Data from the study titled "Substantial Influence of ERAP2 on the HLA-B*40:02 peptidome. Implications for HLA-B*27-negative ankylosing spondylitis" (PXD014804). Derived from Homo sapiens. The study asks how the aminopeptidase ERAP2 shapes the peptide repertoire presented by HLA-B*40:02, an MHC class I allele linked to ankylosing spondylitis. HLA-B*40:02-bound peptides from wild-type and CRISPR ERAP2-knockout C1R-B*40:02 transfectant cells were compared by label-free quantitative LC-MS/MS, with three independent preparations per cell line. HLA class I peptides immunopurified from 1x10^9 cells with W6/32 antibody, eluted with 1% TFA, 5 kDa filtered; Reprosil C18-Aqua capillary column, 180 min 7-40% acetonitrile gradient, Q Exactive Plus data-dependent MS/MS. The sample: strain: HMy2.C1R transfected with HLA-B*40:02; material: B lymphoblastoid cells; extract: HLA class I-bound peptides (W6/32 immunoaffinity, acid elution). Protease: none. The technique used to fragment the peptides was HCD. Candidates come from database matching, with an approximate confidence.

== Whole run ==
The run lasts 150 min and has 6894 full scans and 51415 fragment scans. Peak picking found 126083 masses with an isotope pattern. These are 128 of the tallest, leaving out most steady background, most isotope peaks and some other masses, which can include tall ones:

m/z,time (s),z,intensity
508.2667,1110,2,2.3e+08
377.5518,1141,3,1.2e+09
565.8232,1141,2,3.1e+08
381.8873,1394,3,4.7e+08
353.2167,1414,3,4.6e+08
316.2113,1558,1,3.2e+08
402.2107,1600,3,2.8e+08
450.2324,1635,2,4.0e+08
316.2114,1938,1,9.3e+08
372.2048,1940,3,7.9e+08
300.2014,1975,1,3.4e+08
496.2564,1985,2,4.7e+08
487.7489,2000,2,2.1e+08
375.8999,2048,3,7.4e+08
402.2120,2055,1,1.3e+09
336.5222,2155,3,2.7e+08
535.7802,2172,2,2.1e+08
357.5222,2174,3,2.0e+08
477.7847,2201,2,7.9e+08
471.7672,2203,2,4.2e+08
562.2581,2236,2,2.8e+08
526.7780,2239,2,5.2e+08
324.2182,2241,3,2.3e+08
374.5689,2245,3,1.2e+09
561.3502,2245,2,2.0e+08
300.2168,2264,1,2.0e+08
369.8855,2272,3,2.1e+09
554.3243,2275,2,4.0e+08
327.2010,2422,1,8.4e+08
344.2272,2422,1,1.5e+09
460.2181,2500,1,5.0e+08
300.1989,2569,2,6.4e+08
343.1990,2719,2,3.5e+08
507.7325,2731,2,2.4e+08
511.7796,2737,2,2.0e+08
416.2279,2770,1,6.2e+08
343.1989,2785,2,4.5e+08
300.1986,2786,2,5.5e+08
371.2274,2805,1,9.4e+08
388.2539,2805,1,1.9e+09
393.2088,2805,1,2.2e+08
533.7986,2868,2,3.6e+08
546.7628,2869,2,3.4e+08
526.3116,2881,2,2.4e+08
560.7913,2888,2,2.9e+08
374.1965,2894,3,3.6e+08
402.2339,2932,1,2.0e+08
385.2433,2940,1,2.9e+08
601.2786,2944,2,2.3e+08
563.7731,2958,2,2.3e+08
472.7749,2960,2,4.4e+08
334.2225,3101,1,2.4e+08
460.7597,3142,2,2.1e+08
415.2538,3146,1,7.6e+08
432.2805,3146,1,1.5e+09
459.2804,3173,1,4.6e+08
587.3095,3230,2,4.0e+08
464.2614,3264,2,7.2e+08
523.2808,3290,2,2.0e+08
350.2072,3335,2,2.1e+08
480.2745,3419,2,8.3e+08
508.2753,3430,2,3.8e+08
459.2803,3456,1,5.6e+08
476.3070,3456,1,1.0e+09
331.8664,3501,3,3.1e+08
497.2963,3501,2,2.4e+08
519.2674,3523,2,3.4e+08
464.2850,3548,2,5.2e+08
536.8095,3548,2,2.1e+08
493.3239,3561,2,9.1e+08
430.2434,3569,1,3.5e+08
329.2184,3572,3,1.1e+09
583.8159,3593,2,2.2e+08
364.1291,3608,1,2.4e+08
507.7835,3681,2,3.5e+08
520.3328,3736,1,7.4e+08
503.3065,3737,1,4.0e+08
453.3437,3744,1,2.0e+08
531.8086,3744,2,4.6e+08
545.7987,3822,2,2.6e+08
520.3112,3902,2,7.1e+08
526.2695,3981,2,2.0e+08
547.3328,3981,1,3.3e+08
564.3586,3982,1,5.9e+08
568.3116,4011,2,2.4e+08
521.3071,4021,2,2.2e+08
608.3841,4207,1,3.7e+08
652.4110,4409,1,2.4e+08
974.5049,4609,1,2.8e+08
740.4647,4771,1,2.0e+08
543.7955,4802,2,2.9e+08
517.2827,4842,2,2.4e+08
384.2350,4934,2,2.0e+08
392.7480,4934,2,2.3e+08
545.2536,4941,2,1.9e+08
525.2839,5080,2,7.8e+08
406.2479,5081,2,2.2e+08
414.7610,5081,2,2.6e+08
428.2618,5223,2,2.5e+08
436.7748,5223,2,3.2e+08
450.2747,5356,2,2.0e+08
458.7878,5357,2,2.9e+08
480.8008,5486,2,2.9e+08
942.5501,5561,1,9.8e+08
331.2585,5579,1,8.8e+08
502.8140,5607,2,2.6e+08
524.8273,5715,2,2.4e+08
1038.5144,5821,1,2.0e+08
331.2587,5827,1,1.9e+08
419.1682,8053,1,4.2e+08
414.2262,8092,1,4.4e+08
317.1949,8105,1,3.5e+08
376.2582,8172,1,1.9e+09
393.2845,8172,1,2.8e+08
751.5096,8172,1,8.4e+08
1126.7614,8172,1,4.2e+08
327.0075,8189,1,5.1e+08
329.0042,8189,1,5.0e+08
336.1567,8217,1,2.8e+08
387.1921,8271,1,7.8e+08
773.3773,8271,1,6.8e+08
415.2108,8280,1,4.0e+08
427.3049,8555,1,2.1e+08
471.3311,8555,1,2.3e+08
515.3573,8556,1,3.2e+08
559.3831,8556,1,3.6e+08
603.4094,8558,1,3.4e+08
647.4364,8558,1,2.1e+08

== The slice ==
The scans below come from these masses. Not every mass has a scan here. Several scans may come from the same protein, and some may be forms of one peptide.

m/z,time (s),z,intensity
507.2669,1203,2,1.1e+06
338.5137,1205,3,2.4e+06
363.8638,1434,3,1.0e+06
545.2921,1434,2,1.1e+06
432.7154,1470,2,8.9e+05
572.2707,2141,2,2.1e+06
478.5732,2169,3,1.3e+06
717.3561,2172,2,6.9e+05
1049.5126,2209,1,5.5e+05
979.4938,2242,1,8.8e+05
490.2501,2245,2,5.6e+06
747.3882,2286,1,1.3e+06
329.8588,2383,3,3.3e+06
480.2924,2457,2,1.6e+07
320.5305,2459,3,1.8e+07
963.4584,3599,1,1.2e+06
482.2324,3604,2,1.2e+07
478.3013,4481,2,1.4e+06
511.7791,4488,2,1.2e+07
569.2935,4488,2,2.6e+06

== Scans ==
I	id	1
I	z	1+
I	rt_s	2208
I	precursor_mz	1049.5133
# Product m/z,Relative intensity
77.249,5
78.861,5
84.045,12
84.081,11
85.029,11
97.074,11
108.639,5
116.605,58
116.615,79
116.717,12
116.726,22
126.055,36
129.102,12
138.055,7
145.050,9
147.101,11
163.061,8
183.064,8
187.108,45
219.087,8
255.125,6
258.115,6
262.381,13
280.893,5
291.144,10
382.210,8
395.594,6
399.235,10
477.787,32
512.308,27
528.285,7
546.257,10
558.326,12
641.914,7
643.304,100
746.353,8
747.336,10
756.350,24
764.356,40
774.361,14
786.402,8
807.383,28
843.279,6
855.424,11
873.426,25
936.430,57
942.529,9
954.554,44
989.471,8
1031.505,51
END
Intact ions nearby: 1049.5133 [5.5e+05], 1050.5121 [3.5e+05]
Assignments: 807.383 is y7+; 936.430 is y8+ +E; 399.235 is b3+ +LER; 643.304 is b5+ +ED; 1031.505 is precursor-H2O+; 84.045 is imm(E-H2O)
First choice: LEREDTSSL
Reliability: secure, 98%
Source protein: Bromo adjacent homology domain-containing 1 protein (BAHD1, Q8TBE0)

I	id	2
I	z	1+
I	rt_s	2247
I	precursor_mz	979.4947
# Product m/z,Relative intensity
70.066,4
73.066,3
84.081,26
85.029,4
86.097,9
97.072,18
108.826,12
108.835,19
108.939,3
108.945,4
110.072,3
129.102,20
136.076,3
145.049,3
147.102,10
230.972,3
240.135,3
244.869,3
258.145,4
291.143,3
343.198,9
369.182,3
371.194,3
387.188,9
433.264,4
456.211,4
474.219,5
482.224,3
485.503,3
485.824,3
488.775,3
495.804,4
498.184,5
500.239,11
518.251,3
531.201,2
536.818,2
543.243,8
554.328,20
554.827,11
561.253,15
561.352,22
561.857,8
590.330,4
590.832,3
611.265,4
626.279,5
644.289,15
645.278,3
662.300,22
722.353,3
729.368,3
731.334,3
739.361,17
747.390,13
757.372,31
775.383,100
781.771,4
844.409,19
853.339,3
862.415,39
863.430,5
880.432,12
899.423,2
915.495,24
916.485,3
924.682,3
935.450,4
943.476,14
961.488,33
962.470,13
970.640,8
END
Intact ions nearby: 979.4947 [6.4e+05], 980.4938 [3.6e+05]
Assignments: 722.353 is y7+; 258.145 is b2+ +KE; 387.188 is b3+ +E; 474.219 is b4+ +S; 561.253 is b5+ +S; 662.300 is b6+ +T; 775.383 is b7+ +L; 862.415 is b8+ +S; 456.211 is b4-H2O+; 543.243 is b5-H2O+; 644.289 is b6-H2O+; 645.278 is b6-NH3+; 757.372 is b7-H2O+; 844.409 is b8-H2O+; 747.390 is a7+; 961.488 is precursor-H2O+; 962.470 is precursor-NH3+; 84.081 is imm(K-NH3); 86.097 is imm(L/I)
First choice: KEESSTLSV
Reliability: secure, 99%
Source protein: F-box only protein 5 (FBXO5, Q9UKT4)

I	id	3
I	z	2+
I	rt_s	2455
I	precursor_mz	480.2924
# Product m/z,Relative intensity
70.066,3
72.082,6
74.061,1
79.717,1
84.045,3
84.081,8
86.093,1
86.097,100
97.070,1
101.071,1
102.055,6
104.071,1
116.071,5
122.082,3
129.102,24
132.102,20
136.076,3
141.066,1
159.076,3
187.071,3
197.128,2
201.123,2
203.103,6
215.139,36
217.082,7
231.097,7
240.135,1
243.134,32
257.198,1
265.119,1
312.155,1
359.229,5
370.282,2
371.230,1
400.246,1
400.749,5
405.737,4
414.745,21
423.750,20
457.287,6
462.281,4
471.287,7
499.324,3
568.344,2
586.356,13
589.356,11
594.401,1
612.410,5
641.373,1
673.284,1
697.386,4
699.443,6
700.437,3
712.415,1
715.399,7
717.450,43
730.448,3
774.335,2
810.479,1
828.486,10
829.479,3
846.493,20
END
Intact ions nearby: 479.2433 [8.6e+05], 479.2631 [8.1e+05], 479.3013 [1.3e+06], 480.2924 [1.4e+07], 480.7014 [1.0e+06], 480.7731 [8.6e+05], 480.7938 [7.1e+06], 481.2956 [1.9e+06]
Assignments: 132.102 is y1+ +L; 589.356 is y5+; 717.450 is y6+ +K; 359.229 is y6++; 846.493 is y7+ +E; 423.750 is y7++; 243.134 is b2+ +LE; 371.230 is b3+ +K; 499.324 is b4+ +K; 612.410 is b5+ +L; 699.443 is b6+ +S; 828.486 is b7+ +E; 414.745 is b7++; 594.401 is b5-H2O+; 810.479 is b7-H2O+; 405.737 is b7-H2O++; 215.139 is a2+; 471.287 is precursor-H2O++; 201.123 is internal LS; 217.082 is internal SE; 257.198 is internal KK; 370.282 is internal KKL; 84.045 is imm(E-H2O); 84.081 is imm(K-NH3); 86.097 is imm(L/I); 102.055 is imm(E)
First choice: LEKKLSEL
Reliability: probable, 85%
Competing matches: LEKKLSEI (outside chance, 10%)
Leucine and isoleucine cannot be told apart here.
Source protein: Regulation of nuclear pre-mRNA domain-containing protein 1A (RPRD1A, Q96P16) (or a close relative)

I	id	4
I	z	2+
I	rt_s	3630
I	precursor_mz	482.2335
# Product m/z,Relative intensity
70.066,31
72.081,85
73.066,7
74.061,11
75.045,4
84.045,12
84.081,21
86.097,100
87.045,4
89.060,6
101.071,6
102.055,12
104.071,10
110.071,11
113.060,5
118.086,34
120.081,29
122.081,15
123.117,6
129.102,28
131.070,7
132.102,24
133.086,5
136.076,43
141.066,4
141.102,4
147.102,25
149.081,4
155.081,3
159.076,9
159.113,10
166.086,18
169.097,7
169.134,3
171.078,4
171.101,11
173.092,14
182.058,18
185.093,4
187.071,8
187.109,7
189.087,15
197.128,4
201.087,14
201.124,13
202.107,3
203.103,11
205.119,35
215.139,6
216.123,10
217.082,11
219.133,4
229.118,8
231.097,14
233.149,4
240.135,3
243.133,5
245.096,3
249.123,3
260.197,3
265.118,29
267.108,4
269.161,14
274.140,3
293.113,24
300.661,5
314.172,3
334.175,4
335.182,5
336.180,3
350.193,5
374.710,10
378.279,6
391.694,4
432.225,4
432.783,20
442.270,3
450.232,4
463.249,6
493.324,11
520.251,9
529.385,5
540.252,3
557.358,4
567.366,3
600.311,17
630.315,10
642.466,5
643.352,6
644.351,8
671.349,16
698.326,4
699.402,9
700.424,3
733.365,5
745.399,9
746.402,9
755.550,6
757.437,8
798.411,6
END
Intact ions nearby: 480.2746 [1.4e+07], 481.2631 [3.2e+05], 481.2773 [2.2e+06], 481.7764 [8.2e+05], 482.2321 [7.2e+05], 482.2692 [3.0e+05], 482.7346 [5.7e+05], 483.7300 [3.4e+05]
Assignments: 132.102 is y1+ +L; 269.161 is y2+ +H; 432.225 is y3+ +Y; 600.311 is y5+ +PA; 300.661 is y5++; 671.349 is y6+ +A; 336.180 is y6++; 293.113 is b2+ +YE; 391.694 is y7-H2O++; 265.118 is a2+; 240.135 is internal APA; 70.066 is imm(P); 84.045 is imm(E-H2O); 86.097 is imm(L/I); 102.055 is imm(E); 110.071 is imm(H); 136.076 is imm(Y)
First choice: YEAPAYHL
Reliability: secure, 99%
Source protein: Serine palmitoyltransferase 1 (SPTLC1, O15269)

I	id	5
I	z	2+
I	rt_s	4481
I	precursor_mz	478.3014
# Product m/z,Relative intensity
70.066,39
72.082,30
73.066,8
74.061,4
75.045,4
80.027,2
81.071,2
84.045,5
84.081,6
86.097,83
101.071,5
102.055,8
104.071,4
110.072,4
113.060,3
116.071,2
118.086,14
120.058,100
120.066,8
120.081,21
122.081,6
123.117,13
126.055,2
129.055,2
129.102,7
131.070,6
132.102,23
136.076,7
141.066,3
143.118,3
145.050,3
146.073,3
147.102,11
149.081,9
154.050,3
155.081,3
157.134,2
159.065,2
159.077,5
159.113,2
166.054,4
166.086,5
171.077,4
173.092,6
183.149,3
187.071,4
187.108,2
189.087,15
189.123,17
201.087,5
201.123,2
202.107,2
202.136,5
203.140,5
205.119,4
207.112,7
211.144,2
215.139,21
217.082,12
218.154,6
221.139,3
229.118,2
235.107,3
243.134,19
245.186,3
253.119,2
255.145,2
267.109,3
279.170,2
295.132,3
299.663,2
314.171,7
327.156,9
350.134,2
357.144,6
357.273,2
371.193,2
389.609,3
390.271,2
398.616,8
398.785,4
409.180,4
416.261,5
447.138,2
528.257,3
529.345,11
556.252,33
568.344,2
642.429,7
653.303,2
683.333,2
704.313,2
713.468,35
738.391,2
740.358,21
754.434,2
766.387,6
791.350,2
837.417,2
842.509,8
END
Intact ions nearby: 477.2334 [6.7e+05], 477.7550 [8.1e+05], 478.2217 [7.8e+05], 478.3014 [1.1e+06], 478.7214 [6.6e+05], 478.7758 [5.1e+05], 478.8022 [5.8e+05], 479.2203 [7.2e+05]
Assignments: 132.102 is y1+ +L; 416.261 is y3+ +RQ; 529.345 is y4+ +I; 642.429 is y5+ +L; 713.468 is y6+ +A; 842.509 is y7+ +E; 243.134 is b2+ +LE; 314.171 is b3+ +A; 215.139 is a2+; 84.045 is imm(E-H2O); 86.097 is imm(L/I); 101.071 is imm(Q); 102.055 is imm(E)
First choice: LEALIRQL
Reliability: uncertain, 50%
Competing matches: LEALVARAI (outside chance, 35%); LEALQRII (outside chance, 15%)
More than one sequence is compatible with the scan.
Source protein: THAP domain-containing protein 5 (THAP5, Q7Z6K1), if the peptide is right
Probably mixed in: HEAAFPIAV, 2+, precursor 477.76. Ions: 118.086 is y1+; 189.123 is y2+; 267.109 is b2+; 409.180 is b4+; 556.252 is b5+; 653.303 is b6+; 766.387 is b7+

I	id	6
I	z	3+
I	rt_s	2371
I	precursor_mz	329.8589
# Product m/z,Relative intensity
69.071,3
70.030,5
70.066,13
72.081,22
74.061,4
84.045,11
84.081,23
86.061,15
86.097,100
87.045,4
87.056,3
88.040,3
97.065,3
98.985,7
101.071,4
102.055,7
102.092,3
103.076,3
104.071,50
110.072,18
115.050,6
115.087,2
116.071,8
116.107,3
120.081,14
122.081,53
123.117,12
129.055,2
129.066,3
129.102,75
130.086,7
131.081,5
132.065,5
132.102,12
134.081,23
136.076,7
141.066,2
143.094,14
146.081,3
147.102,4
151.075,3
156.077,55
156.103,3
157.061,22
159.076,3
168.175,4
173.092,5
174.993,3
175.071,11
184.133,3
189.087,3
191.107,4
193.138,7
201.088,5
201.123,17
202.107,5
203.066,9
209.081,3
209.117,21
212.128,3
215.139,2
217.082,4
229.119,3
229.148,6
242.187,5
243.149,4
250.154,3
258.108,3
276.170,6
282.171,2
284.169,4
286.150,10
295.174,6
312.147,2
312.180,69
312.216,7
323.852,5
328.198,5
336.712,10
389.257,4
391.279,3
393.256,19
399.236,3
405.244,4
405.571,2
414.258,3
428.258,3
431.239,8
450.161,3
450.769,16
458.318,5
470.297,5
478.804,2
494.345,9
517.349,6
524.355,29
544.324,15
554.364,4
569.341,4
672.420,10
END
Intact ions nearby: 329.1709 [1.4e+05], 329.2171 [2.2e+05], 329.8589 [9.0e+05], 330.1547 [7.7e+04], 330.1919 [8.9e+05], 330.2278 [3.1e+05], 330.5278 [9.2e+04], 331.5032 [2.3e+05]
Assignments: 156.077 is y1+ +H; 284.169 is y2+ +K; 431.239 is y3+ +F; 544.324 is y4+ +L; 672.420 is y5+ +K; 336.712 is y5++; 393.256 is y6++ +I; 450.769 is y7++ +D; 203.066 is b2+ +SD; 328.198 is y5-NH3++; 175.071 is a2+; 323.852 is precursor-H2O+++; 389.257 is internal KLF; 470.297 is internal DIKL; 517.349 is internal KLFK; 84.081 is imm(K-NH3); 86.097 is imm(L/I); 88.040 is imm(D); 110.072 is imm(H); 120.081 is imm(F)
First choice: SDIKLFKH
Reliability: secure, 99%
Source protein: Serine palmitoyltransferase 1 (SPTLC1, O15269)

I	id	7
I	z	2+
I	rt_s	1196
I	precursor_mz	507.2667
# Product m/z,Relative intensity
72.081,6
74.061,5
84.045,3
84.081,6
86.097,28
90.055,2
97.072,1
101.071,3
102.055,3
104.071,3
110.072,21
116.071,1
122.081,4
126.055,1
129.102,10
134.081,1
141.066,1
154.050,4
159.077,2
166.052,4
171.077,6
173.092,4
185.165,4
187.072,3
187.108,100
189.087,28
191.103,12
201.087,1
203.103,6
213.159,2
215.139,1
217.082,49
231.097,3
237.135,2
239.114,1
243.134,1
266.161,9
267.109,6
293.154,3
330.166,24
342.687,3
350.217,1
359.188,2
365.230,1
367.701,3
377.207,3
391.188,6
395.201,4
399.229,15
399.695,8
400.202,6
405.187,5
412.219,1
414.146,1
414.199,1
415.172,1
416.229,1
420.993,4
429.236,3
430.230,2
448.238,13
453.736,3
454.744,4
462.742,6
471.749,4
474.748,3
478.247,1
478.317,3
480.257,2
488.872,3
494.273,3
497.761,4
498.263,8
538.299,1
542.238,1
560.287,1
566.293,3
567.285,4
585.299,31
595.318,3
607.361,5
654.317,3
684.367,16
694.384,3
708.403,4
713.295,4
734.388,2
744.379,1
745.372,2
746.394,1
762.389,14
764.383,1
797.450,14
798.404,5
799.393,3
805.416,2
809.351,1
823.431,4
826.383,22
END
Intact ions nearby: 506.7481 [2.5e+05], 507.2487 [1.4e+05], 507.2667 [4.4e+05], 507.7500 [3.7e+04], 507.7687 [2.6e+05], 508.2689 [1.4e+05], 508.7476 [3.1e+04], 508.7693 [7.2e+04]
Assignments: 90.055 is y1+ +A; 191.103 is y2+ +T; 448.238 is y4+ +KE; 585.299 is y5+ +H; 293.154 is y5++; 684.367 is y6+ +V; 342.687 is y6++; 797.450 is y7+ +L; 399.229 is y7++; 217.082 is b2+ +SE; 330.166 is b3+ +L; 429.236 is b4+ +V; 566.293 is b5+ +H; 694.384 is b6+ +K; 823.431 is b7+ +E; 412.219 is b7++; 462.742 is b8++ +T; 173.092 is y2-H2O+; 430.230 is y4-H2O+; 567.285 is y5-H2O+; 454.744 is y8-H2O++; 805.416 is b7-H2O+; 453.736 is b8-H2O++; 189.087 is a2+; 538.299 is a5+; 498.263 is precursor-H2O++; 185.165 is internal LV-CO; 203.103 is internal ET-CO; 213.159 is internal LV; 215.139 is internal EL-CO; 231.097 is internal ET; 237.135 is internal VH; 243.134 is internal EL; 266.161 is internal HK; 350.217 is internal LVH; 365.230 is internal VHK; 395.201 is internal HKE; 478.317 is internal LVHK; 494.273 is internal VHKE; 72.081 is imm(V); 74.061 is imm(T); 84.045 is imm(E-H2O); 84.081 is imm(K-NH3); 86.097 is imm(L/I); 102.055 is imm(E); 110.072 is imm(H)
First choice: SELVHKETA
Reliability: secure, 99%
Source protein: SH3 domain-binding protein 5 (SH3BP5, O60239)

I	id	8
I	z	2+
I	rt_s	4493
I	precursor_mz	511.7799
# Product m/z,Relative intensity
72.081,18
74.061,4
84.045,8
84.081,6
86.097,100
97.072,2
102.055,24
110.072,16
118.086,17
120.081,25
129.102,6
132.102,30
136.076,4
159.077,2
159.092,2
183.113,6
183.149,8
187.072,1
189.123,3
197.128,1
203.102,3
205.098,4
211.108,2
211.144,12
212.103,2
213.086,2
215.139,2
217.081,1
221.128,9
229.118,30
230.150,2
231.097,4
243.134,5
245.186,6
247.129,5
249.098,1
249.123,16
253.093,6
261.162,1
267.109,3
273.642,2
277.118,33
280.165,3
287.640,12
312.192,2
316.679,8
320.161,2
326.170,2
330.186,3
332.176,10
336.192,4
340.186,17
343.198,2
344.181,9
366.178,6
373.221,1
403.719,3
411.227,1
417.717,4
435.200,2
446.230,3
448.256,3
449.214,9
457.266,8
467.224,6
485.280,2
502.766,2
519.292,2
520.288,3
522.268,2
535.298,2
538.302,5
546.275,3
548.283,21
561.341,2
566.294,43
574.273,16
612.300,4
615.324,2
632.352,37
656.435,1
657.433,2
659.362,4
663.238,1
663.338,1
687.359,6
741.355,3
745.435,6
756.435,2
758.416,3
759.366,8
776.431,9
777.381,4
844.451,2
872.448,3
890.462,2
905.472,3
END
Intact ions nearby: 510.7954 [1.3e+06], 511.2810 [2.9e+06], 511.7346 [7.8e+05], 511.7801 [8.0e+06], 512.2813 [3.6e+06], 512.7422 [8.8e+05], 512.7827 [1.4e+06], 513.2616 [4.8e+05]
Assignments: 118.086 is y1+ +V; 247.129 is y2+ +E; 457.266 is y4+ +PL; 253.093 is b2+ +HD; 366.178 is b3+ +I; 467.224 is b4+ +T; 566.294 is b5+ +V; 332.176 is b6++ +P; 776.431 is b7+ +L; 905.472 is b8+ +E; 229.118 is y2-H2O+; 449.214 is b4-H2O+; 548.283 is b5-H2O+; 758.416 is b7-H2O+; 538.302 is a5+; 183.149 is internal PL-CO; 197.128 is internal VP; 211.144 is internal PL; 215.139 is internal IT; 243.134 is internal LE; 340.186 is internal PLE; 72.081 is imm(V); 74.061 is imm(T); 84.045 is imm(E-H2O); 86.097 is imm(L/I); 102.055 is imm(E); 110.072 is imm(H)
First choice: HDITVPLEV
Reliability: secure, 99%
Source protein: Mediator of RNA polymerase II transcription subunit 10 (MED10, Q9BTT4)

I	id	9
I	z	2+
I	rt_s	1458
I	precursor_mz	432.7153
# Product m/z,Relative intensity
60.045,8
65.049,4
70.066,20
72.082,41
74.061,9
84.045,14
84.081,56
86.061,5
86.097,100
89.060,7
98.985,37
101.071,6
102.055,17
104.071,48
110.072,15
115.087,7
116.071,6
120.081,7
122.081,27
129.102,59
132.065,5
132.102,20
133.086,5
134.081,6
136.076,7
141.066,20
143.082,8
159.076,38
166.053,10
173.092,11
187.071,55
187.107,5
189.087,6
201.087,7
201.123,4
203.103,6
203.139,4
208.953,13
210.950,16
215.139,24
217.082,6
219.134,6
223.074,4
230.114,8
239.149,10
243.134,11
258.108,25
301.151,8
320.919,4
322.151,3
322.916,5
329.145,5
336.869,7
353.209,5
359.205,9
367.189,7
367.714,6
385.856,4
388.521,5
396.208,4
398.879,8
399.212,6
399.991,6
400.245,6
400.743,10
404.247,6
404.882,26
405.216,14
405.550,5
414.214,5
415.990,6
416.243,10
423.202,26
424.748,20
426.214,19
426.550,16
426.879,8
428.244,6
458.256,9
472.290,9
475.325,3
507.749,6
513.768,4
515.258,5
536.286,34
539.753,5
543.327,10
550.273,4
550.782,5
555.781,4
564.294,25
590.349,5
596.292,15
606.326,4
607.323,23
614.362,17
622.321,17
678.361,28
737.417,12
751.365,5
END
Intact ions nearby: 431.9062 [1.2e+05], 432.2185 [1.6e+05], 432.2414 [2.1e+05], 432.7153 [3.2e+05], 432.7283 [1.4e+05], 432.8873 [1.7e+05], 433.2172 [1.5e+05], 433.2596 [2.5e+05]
Assignments: 166.053 is y1+ +M(+15.99); 322.151 is y2+ +R; 423.202 is y3+ +T; 536.286 is y4+ +L; 607.323 is y5+ +A; 678.361 is y6+ +A; 187.071 is b2+ +GE; 258.108 is b3+ +A; 329.145 is b4+ +A; 359.205 is y3-CH4SO+; 472.290 is y4-CH4SO+; 543.327 is y5-CH4SO+; 614.362 is y6-CH4SO+; 159.076 is a2+; 230.114 is a3+; 301.151 is a4+; 74.061 is imm(T); 84.045 is imm(E-H2O); 86.097 is imm(L/I); 102.055 is imm(E)
First choice: GEAALTRM(+15.99)
Reliability: secure, 99%
Source protein: Cytoplasmic dynein 2 intermediate chain 2 (DYNC2I2, Q96EX3)

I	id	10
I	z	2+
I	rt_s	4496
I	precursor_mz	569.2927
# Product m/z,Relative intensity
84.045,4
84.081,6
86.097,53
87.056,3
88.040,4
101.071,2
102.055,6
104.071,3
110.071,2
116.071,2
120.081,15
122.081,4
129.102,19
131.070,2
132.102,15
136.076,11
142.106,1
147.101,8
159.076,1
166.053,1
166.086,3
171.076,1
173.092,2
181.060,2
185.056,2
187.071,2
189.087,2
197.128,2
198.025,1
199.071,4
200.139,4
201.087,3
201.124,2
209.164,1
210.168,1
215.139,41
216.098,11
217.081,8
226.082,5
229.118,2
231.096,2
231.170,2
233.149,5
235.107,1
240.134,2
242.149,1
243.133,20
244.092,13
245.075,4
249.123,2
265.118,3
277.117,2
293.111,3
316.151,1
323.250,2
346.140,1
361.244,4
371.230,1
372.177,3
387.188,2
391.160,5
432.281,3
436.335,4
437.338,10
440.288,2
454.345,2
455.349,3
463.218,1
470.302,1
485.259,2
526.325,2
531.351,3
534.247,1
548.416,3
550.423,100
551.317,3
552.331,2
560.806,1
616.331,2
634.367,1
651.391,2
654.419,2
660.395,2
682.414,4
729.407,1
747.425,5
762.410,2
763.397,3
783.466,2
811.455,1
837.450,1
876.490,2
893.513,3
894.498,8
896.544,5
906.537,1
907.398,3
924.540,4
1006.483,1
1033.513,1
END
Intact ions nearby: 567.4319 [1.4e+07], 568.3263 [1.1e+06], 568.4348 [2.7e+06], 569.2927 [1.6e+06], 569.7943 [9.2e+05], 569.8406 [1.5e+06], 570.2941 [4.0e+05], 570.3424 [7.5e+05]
Assignments: 132.102 is y1+ +L; 233.149 is y2+ +T; 361.244 is y3+ +K; 432.281 is y4+ +A; 531.351 is y5+ +V; 660.395 is y6+ +E; 747.425 is y7+ +S; 894.498 is y8+ +F; 244.092 is b2+ +NE; 391.160 is b3+ +F; 1006.483 is b9+; 215.139 is y2-H2O+; 729.407 is y7-H2O+; 226.082 is b2-H2O+; 87.056 is a1+; 216.098 is a2+; 316.151 is internal SEV; 387.188 is internal SEVA; 463.218 is internal FSEV; 84.045 is imm(E-H2O); 84.081 is imm(K-NH3); 86.097 is imm(L/I); 102.055 is imm(E); 120.081 is imm(F)
First choice: NEFSEVAKTL
Reliability: secure, 99%
Source protein: F-box only protein 5 (FBXO5, Q9UKT4)

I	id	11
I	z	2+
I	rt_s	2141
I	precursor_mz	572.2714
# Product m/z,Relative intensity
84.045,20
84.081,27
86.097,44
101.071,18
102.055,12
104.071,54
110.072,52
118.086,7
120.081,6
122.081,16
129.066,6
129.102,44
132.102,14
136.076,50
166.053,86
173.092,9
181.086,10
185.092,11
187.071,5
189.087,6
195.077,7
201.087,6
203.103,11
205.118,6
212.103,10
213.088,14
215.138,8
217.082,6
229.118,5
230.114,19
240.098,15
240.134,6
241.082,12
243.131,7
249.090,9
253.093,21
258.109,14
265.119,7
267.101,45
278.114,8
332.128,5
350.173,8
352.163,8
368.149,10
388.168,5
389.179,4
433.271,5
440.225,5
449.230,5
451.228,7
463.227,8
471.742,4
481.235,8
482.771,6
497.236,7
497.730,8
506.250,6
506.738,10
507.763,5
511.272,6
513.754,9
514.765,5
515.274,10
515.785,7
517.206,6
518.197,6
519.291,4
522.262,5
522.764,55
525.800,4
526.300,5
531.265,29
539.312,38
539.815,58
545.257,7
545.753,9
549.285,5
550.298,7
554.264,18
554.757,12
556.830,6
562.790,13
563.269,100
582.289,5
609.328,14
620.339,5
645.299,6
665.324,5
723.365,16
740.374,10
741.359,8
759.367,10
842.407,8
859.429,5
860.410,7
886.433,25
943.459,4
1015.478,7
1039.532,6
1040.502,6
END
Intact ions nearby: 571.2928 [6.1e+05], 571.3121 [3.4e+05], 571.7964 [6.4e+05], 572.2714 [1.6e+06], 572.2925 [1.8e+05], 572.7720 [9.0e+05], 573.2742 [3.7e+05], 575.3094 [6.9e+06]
Assignments: 166.053 is y1+ +M(+15.99); 267.101 is y2+ +T; 368.149 is y3+ +T; 481.235 is y4+ +L; 609.328 is y5+ +K; 723.365 is y6+ +N; 886.433 is y7+ +Y; 1015.478 is y8+ +E; 258.109 is b2+ +QE; 203.103 is y2-CH4SO+; 249.090 is y2-H2O+; 463.227 is y4-H2O+; 240.098 is b2-H2O+; 241.082 is b2-NH3+; 517.206 is b4-H2O+; 645.299 is b5-H2O+; 759.367 is b6-NH3+; 859.429 is b7-H2O+; 860.410 is b7-NH3+; 101.071 is a1+; 230.114 is a2+; 563.269 is precursor-H2O++; 519.291 is internal YNKL; 84.045 is imm(E-H2O); 84.081 is imm(K-NH3); 86.097 is imm(L/I); 102.055 is imm(E); 136.076 is imm(Y)
First choice: QEYNKLTTM(+15.99)
Reliability: secure, 99%
Source protein: Centrosomal protein of 57 kDa (CEP57, Q86XR8)

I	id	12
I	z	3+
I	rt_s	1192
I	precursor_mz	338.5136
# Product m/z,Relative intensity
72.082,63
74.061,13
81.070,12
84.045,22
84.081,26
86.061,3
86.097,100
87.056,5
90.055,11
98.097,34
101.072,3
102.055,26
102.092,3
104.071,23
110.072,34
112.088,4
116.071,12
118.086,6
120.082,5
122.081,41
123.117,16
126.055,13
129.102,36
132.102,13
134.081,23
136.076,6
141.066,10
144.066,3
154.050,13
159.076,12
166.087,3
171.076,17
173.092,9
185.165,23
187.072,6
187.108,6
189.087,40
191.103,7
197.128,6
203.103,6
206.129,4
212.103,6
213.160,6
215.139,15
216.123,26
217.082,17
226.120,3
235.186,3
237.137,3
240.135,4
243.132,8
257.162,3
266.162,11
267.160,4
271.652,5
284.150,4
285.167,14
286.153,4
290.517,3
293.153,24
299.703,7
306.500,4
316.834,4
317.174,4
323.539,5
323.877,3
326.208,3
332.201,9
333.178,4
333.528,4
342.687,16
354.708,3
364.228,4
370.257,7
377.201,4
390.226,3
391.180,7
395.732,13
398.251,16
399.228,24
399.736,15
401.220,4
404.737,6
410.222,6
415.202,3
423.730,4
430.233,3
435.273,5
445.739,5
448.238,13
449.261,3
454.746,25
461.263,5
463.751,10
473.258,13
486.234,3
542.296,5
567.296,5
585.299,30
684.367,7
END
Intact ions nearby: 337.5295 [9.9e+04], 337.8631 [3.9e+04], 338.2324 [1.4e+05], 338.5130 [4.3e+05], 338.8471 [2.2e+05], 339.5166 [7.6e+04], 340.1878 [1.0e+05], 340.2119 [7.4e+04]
The same neutral mass as scan 7, at another charge and at about the same time. The peaks in common include scan 7's y1+, y2+, y4+, y5+, y5++, y6+, y6++ and y7++.
Assignments: 90.055 is y1+ +A; 191.103 is y2+ +T; 448.238 is y4+ +KE; 585.299 is y5+ +H; 293.153 is y5++; 684.367 is y6+ +V; 342.687 is y6++; 399.228 is y7++ +L; 463.751 is y8++ +E; 217.082 is b2+ +SE; 173.092 is y2-H2O+; 430.233 is y4-H2O+; 284.150 is y5-H2O++; 390.226 is y7-H2O++; 454.746 is y8-H2O++; 189.087 is a2+; 72.082 is imm(V); 74.061 is imm(T); 84.045 is imm(E-H2O); 84.081 is imm(K-NH3); 86.097 is imm(L/I); 102.055 is imm(E); 110.072 is imm(H)
First choice: SELVHKETA
Reliability: secure, 99%
Source protein: SH3 domain-binding protein 5 (SH3BP5, O60239)

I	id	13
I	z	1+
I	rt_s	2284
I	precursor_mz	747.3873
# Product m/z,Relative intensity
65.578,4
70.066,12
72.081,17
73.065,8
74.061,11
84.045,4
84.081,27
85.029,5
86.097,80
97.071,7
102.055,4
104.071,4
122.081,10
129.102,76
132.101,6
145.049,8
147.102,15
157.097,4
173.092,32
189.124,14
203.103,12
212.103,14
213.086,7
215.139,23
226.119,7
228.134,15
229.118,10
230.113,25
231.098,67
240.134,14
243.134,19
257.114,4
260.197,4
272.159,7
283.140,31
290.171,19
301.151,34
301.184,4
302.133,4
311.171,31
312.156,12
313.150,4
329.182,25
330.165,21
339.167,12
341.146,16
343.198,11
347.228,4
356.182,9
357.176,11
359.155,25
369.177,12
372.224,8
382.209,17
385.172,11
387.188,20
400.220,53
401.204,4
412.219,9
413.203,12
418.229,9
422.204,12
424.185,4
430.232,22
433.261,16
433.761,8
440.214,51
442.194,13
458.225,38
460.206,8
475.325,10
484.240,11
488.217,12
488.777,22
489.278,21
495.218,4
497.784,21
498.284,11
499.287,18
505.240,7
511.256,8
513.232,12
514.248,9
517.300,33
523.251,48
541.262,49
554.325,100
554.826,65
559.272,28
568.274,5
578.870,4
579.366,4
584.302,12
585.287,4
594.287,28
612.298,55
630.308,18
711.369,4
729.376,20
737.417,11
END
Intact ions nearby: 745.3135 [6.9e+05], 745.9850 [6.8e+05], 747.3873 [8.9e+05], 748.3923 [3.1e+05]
Assignments: 189.124 is y2+ +AV; 290.171 is y3+ +T; 418.229 is y5+ +GA; 517.300 is y6+ +V; 231.098 is b2+ +TE; 330.165 is b3+ +V; 387.188 is b4+ +G; 458.225 is b5+ +A; 559.272 is b6+ +T; 630.308 is b7+ +A; 272.159 is y3-H2O+; 343.198 is y4-H2O+; 400.220 is y5-H2O+; 499.287 is y6-H2O+; 369.177 is b4-H2O+; 440.214 is b5-H2O+; 541.262 is b6-H2O+; 612.298 is b7-H2O+; 74.061 is a1+; 203.103 is a2+; 430.232 is a5+; 729.376 is precursor-H2O+; 212.103 is internal GAT-H2O; 228.134 is internal VGA; 230.113 is internal GAT; 301.151 is internal GATA; 329.182 is internal VGAT; 357.176 is internal EVGA; 72.081 is imm(V); 84.045 is imm(E-H2O); 102.055 is imm(E)
First choice: TEVGATAV
Reliability: secure, 99%
Source protein: Cytoplasmic dynein 2 intermediate chain 2 (DYNC2I2, Q96EX3)

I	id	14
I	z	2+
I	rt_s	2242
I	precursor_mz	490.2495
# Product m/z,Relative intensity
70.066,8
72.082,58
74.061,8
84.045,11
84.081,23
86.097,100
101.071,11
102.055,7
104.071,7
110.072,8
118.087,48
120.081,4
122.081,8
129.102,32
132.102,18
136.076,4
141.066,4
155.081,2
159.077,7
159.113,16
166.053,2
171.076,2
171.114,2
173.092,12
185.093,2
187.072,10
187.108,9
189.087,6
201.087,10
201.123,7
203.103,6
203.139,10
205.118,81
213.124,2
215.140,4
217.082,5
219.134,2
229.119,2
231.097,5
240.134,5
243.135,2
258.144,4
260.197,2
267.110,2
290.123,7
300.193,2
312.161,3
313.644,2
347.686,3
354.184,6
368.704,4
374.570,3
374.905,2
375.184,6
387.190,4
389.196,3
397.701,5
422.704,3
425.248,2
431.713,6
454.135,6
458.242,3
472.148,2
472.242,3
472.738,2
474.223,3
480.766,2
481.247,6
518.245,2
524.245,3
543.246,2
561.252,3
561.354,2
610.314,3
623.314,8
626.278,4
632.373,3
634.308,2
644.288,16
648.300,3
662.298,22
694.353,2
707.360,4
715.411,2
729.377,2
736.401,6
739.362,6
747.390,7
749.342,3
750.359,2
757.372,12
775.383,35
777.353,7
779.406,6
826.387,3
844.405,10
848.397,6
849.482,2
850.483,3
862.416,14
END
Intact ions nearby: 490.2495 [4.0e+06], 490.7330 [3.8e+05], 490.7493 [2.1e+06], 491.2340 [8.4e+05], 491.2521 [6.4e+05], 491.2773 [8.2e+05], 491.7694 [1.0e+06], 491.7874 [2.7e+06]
The same neutral mass as scan 2, at another charge and at about the same time. Shared peaks include that scan's b2+, b3+, b4+, b5+, b6+, b7+ and b8+.
Assignments: 118.087 is y1+ +V; 205.118 is y2+ +S; 258.144 is b2+ +KE; 387.190 is b3+ +E; 474.223 is b4+ +S; 561.252 is b5+ +S; 662.298 is b6+ +T; 775.383 is b7+ +L; 862.416 is b8+ +S; 431.713 is b8++; 187.108 is y2-H2O+; 300.193 is y3-H2O+; 240.134 is b2-H2O+; 543.246 is b5-H2O+; 644.288 is b6-H2O+; 757.372 is b7-H2O+; 844.405 is b8-H2O+; 422.704 is b8-H2O++; 634.308 is a6+; 747.390 is a7+; 481.247 is precursor-H2O++; 171.076 is internal ST-H2O; 189.087 is internal ST; 201.123 is internal LS; 215.140 is internal TL; 217.082 is internal ES; 72.082 is imm(V); 74.061 is imm(T); 84.045 is imm(E-H2O); 84.081 is imm(K-NH3); 86.097 is imm(L/I); 102.055 is imm(E)
First choice: KEESSTLSV
Reliability: secure, 99%
Source protein: F-box only protein 5 (FBXO5, Q9UKT4)

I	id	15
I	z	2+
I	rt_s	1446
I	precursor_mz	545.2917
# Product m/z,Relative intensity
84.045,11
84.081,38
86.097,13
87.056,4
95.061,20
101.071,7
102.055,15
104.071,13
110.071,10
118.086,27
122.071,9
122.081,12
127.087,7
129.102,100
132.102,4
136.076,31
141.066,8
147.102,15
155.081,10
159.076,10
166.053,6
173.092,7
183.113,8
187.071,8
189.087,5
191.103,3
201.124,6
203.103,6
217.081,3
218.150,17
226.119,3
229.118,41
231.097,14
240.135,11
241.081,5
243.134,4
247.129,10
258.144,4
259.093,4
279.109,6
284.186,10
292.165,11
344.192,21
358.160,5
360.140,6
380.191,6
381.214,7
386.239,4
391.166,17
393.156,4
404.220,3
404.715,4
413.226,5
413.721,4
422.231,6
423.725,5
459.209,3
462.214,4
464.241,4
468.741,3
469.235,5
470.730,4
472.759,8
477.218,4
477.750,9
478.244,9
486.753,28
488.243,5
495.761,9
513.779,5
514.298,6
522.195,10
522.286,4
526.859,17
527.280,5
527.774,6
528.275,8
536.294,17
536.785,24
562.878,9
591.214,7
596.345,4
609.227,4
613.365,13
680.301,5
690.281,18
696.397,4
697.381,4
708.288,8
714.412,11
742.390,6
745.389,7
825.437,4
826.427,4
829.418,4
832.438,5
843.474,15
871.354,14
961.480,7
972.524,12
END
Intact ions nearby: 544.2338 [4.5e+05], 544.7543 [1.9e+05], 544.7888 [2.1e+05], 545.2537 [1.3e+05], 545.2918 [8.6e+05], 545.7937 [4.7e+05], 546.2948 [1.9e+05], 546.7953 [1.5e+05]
Assignments: 118.086 is y1+ +V; 247.129 is y2+ +E; 477.218 is y4+ +TE; 832.438 is y7+ +KQV; 961.480 is y8+ +E; 258.144 is b2+ +KE; 386.239 is b3+ +K; 514.298 is b4+ +Q; 613.365 is b5+ +V; 714.412 is b6+ +T; 422.231 is b7++ +E; 486.753 is b8++ +E; 229.118 is y2-H2O+; 358.160 is y3-H2O+; 459.209 is y4-H2O+; 240.135 is b2-H2O+; 596.345 is b5-NH3+; 696.397 is b6-H2O+; 697.381 is b6-NH3+; 825.437 is b7-H2O+; 826.427 is b7-NH3+; 413.226 is b7-H2O++; 413.721 is b7-NH3++; 477.750 is b8-H2O++; 478.244 is b8-NH3++; 360.140 is internal TEE; 84.045 is imm(E-H2O); 84.081 is imm(K-NH3); 101.071 is imm(Q); 102.055 is imm(E)
First choice: KEKQVTEEV
Reliability: secure, 99%
Source protein: Nucleoprotein TPR (TPR, P12270)

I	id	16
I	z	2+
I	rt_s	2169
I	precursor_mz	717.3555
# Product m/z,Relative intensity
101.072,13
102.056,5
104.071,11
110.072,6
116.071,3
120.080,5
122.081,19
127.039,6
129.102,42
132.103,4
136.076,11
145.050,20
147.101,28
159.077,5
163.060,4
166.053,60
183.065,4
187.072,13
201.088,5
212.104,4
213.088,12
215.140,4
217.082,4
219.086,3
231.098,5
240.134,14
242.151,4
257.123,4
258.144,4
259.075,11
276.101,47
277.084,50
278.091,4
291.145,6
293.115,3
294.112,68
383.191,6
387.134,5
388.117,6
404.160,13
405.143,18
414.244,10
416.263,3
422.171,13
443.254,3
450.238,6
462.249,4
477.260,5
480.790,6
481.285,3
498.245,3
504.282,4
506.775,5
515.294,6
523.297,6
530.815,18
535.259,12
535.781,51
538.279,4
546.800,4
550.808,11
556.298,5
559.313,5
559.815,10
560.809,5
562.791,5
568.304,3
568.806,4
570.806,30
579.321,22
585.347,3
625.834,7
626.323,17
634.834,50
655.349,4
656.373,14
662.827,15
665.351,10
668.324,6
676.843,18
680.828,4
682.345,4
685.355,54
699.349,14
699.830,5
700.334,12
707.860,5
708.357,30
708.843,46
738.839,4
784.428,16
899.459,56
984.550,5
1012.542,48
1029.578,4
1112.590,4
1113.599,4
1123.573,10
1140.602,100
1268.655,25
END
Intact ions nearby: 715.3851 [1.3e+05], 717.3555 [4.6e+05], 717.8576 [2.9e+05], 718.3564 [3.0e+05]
Assignments: 166.053 is y1+ +M(+15.99); 294.112 is y2+ +Q; 422.171 is y3+ +Q; 535.259 is y4+ +L; 258.144 is b2+ +KE; 414.244 is b3+ +R; 656.373 is b5+ +LE; 784.428 is b6+ +Q; 899.459 is b7+ +D; 450.238 is b7++; 1012.542 is b8+ +L; 506.775 is b8++; 1140.602 is b9+ +Q; 570.806 is b9++; 1268.655 is b10+ +Q; 634.834 is b10++; 276.101 is y2-H2O+; 277.084 is y2-NH3+; 404.160 is y3-H2O+; 405.143 is y3-NH3+; 240.134 is b2-H2O+; 1123.573 is b9-NH3+; 625.834 is b10-H2O++; 626.323 is b10-NH3++; 984.550 is a8+; 685.355 is precursor-CH4SO++; 708.357 is precursor-H2O++; 708.843 is precursor-NH3++; 242.151 is internal LQ; 257.123 is internal QQ; 101.072 is imm(Q); 102.056 is imm(E)
First choice: KERLEQDLQQM(+15.99)
Reliability: secure, 99%
Source protein: Nucleoprotein TPR (TPR, P12270)

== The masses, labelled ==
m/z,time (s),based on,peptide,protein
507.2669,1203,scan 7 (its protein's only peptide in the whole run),SELVHKETA,SH3BP5 (rests on one peptide)
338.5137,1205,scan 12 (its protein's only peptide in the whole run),SELVHKETA,SH3BP5 (rests on one peptide)
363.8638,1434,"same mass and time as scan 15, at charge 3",KEKQVTEEV,TPR
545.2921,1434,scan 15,KEKQVTEEV,TPR
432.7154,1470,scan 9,GEAALTRM(+15.99),DYNC2I2
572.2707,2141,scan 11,QEYNKLTTM(+15.99),CEP57
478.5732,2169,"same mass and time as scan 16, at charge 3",KERLEQDLQQM(+15.99),TPR
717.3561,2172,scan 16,KERLEQDLQQM(+15.99),TPR
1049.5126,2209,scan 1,LEREDTSSL,BAHD1
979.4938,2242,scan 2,KEESSTLSV,FBXO5
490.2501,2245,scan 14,KEESSTLSV,FBXO5
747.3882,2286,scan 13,TEVGATAV,DYNC2I2
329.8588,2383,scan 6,SDIKLFKH,SPTLC1
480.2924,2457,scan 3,LEKKLSEL,RPRD1A (or a close relative)
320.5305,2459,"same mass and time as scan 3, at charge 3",LEKKLSEL,RPRD1A (or a close relative)
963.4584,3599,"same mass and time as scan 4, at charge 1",YEAPAYHL,SPTLC1
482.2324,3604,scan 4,YEAPAYHL,SPTLC1
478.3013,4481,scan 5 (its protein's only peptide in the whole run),LEALIRQL (only a guess),"THAP5, if the peptide is right (rests on one peptide)"
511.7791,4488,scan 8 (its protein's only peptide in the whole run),HDITVPLEV,MED10 (rests on one peptide)
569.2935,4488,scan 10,NEFSEVAKTL,FBXO5

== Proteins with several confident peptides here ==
- Scans 2, 10 and 14: 2 peptides of F-box only protein 5 (FBXO5, Q9UKT4). These scans cover residues 37-45 and 360-369 of its 447 residues.
- Scans 4 and 6: 2 peptides of Serine palmitoyltransferase 1 (SPTLC1, O15269). These scans cover residues 18-25 and 204-211 of its 473 residues.
- Scans 9 and 13: 2 peptides of Cytoplasmic dynein 2 intermediate chain 2 (DYNC2I2, Q96EX3). These scans cover residues 333-340 and 367-374 of its 536 residues.
- Scans 15 and 16: 2 peptides of Nucleoprotein TPR (TPR, P12270). These scans cover residues 978-986 and 1283-1293 of its 2363 residues.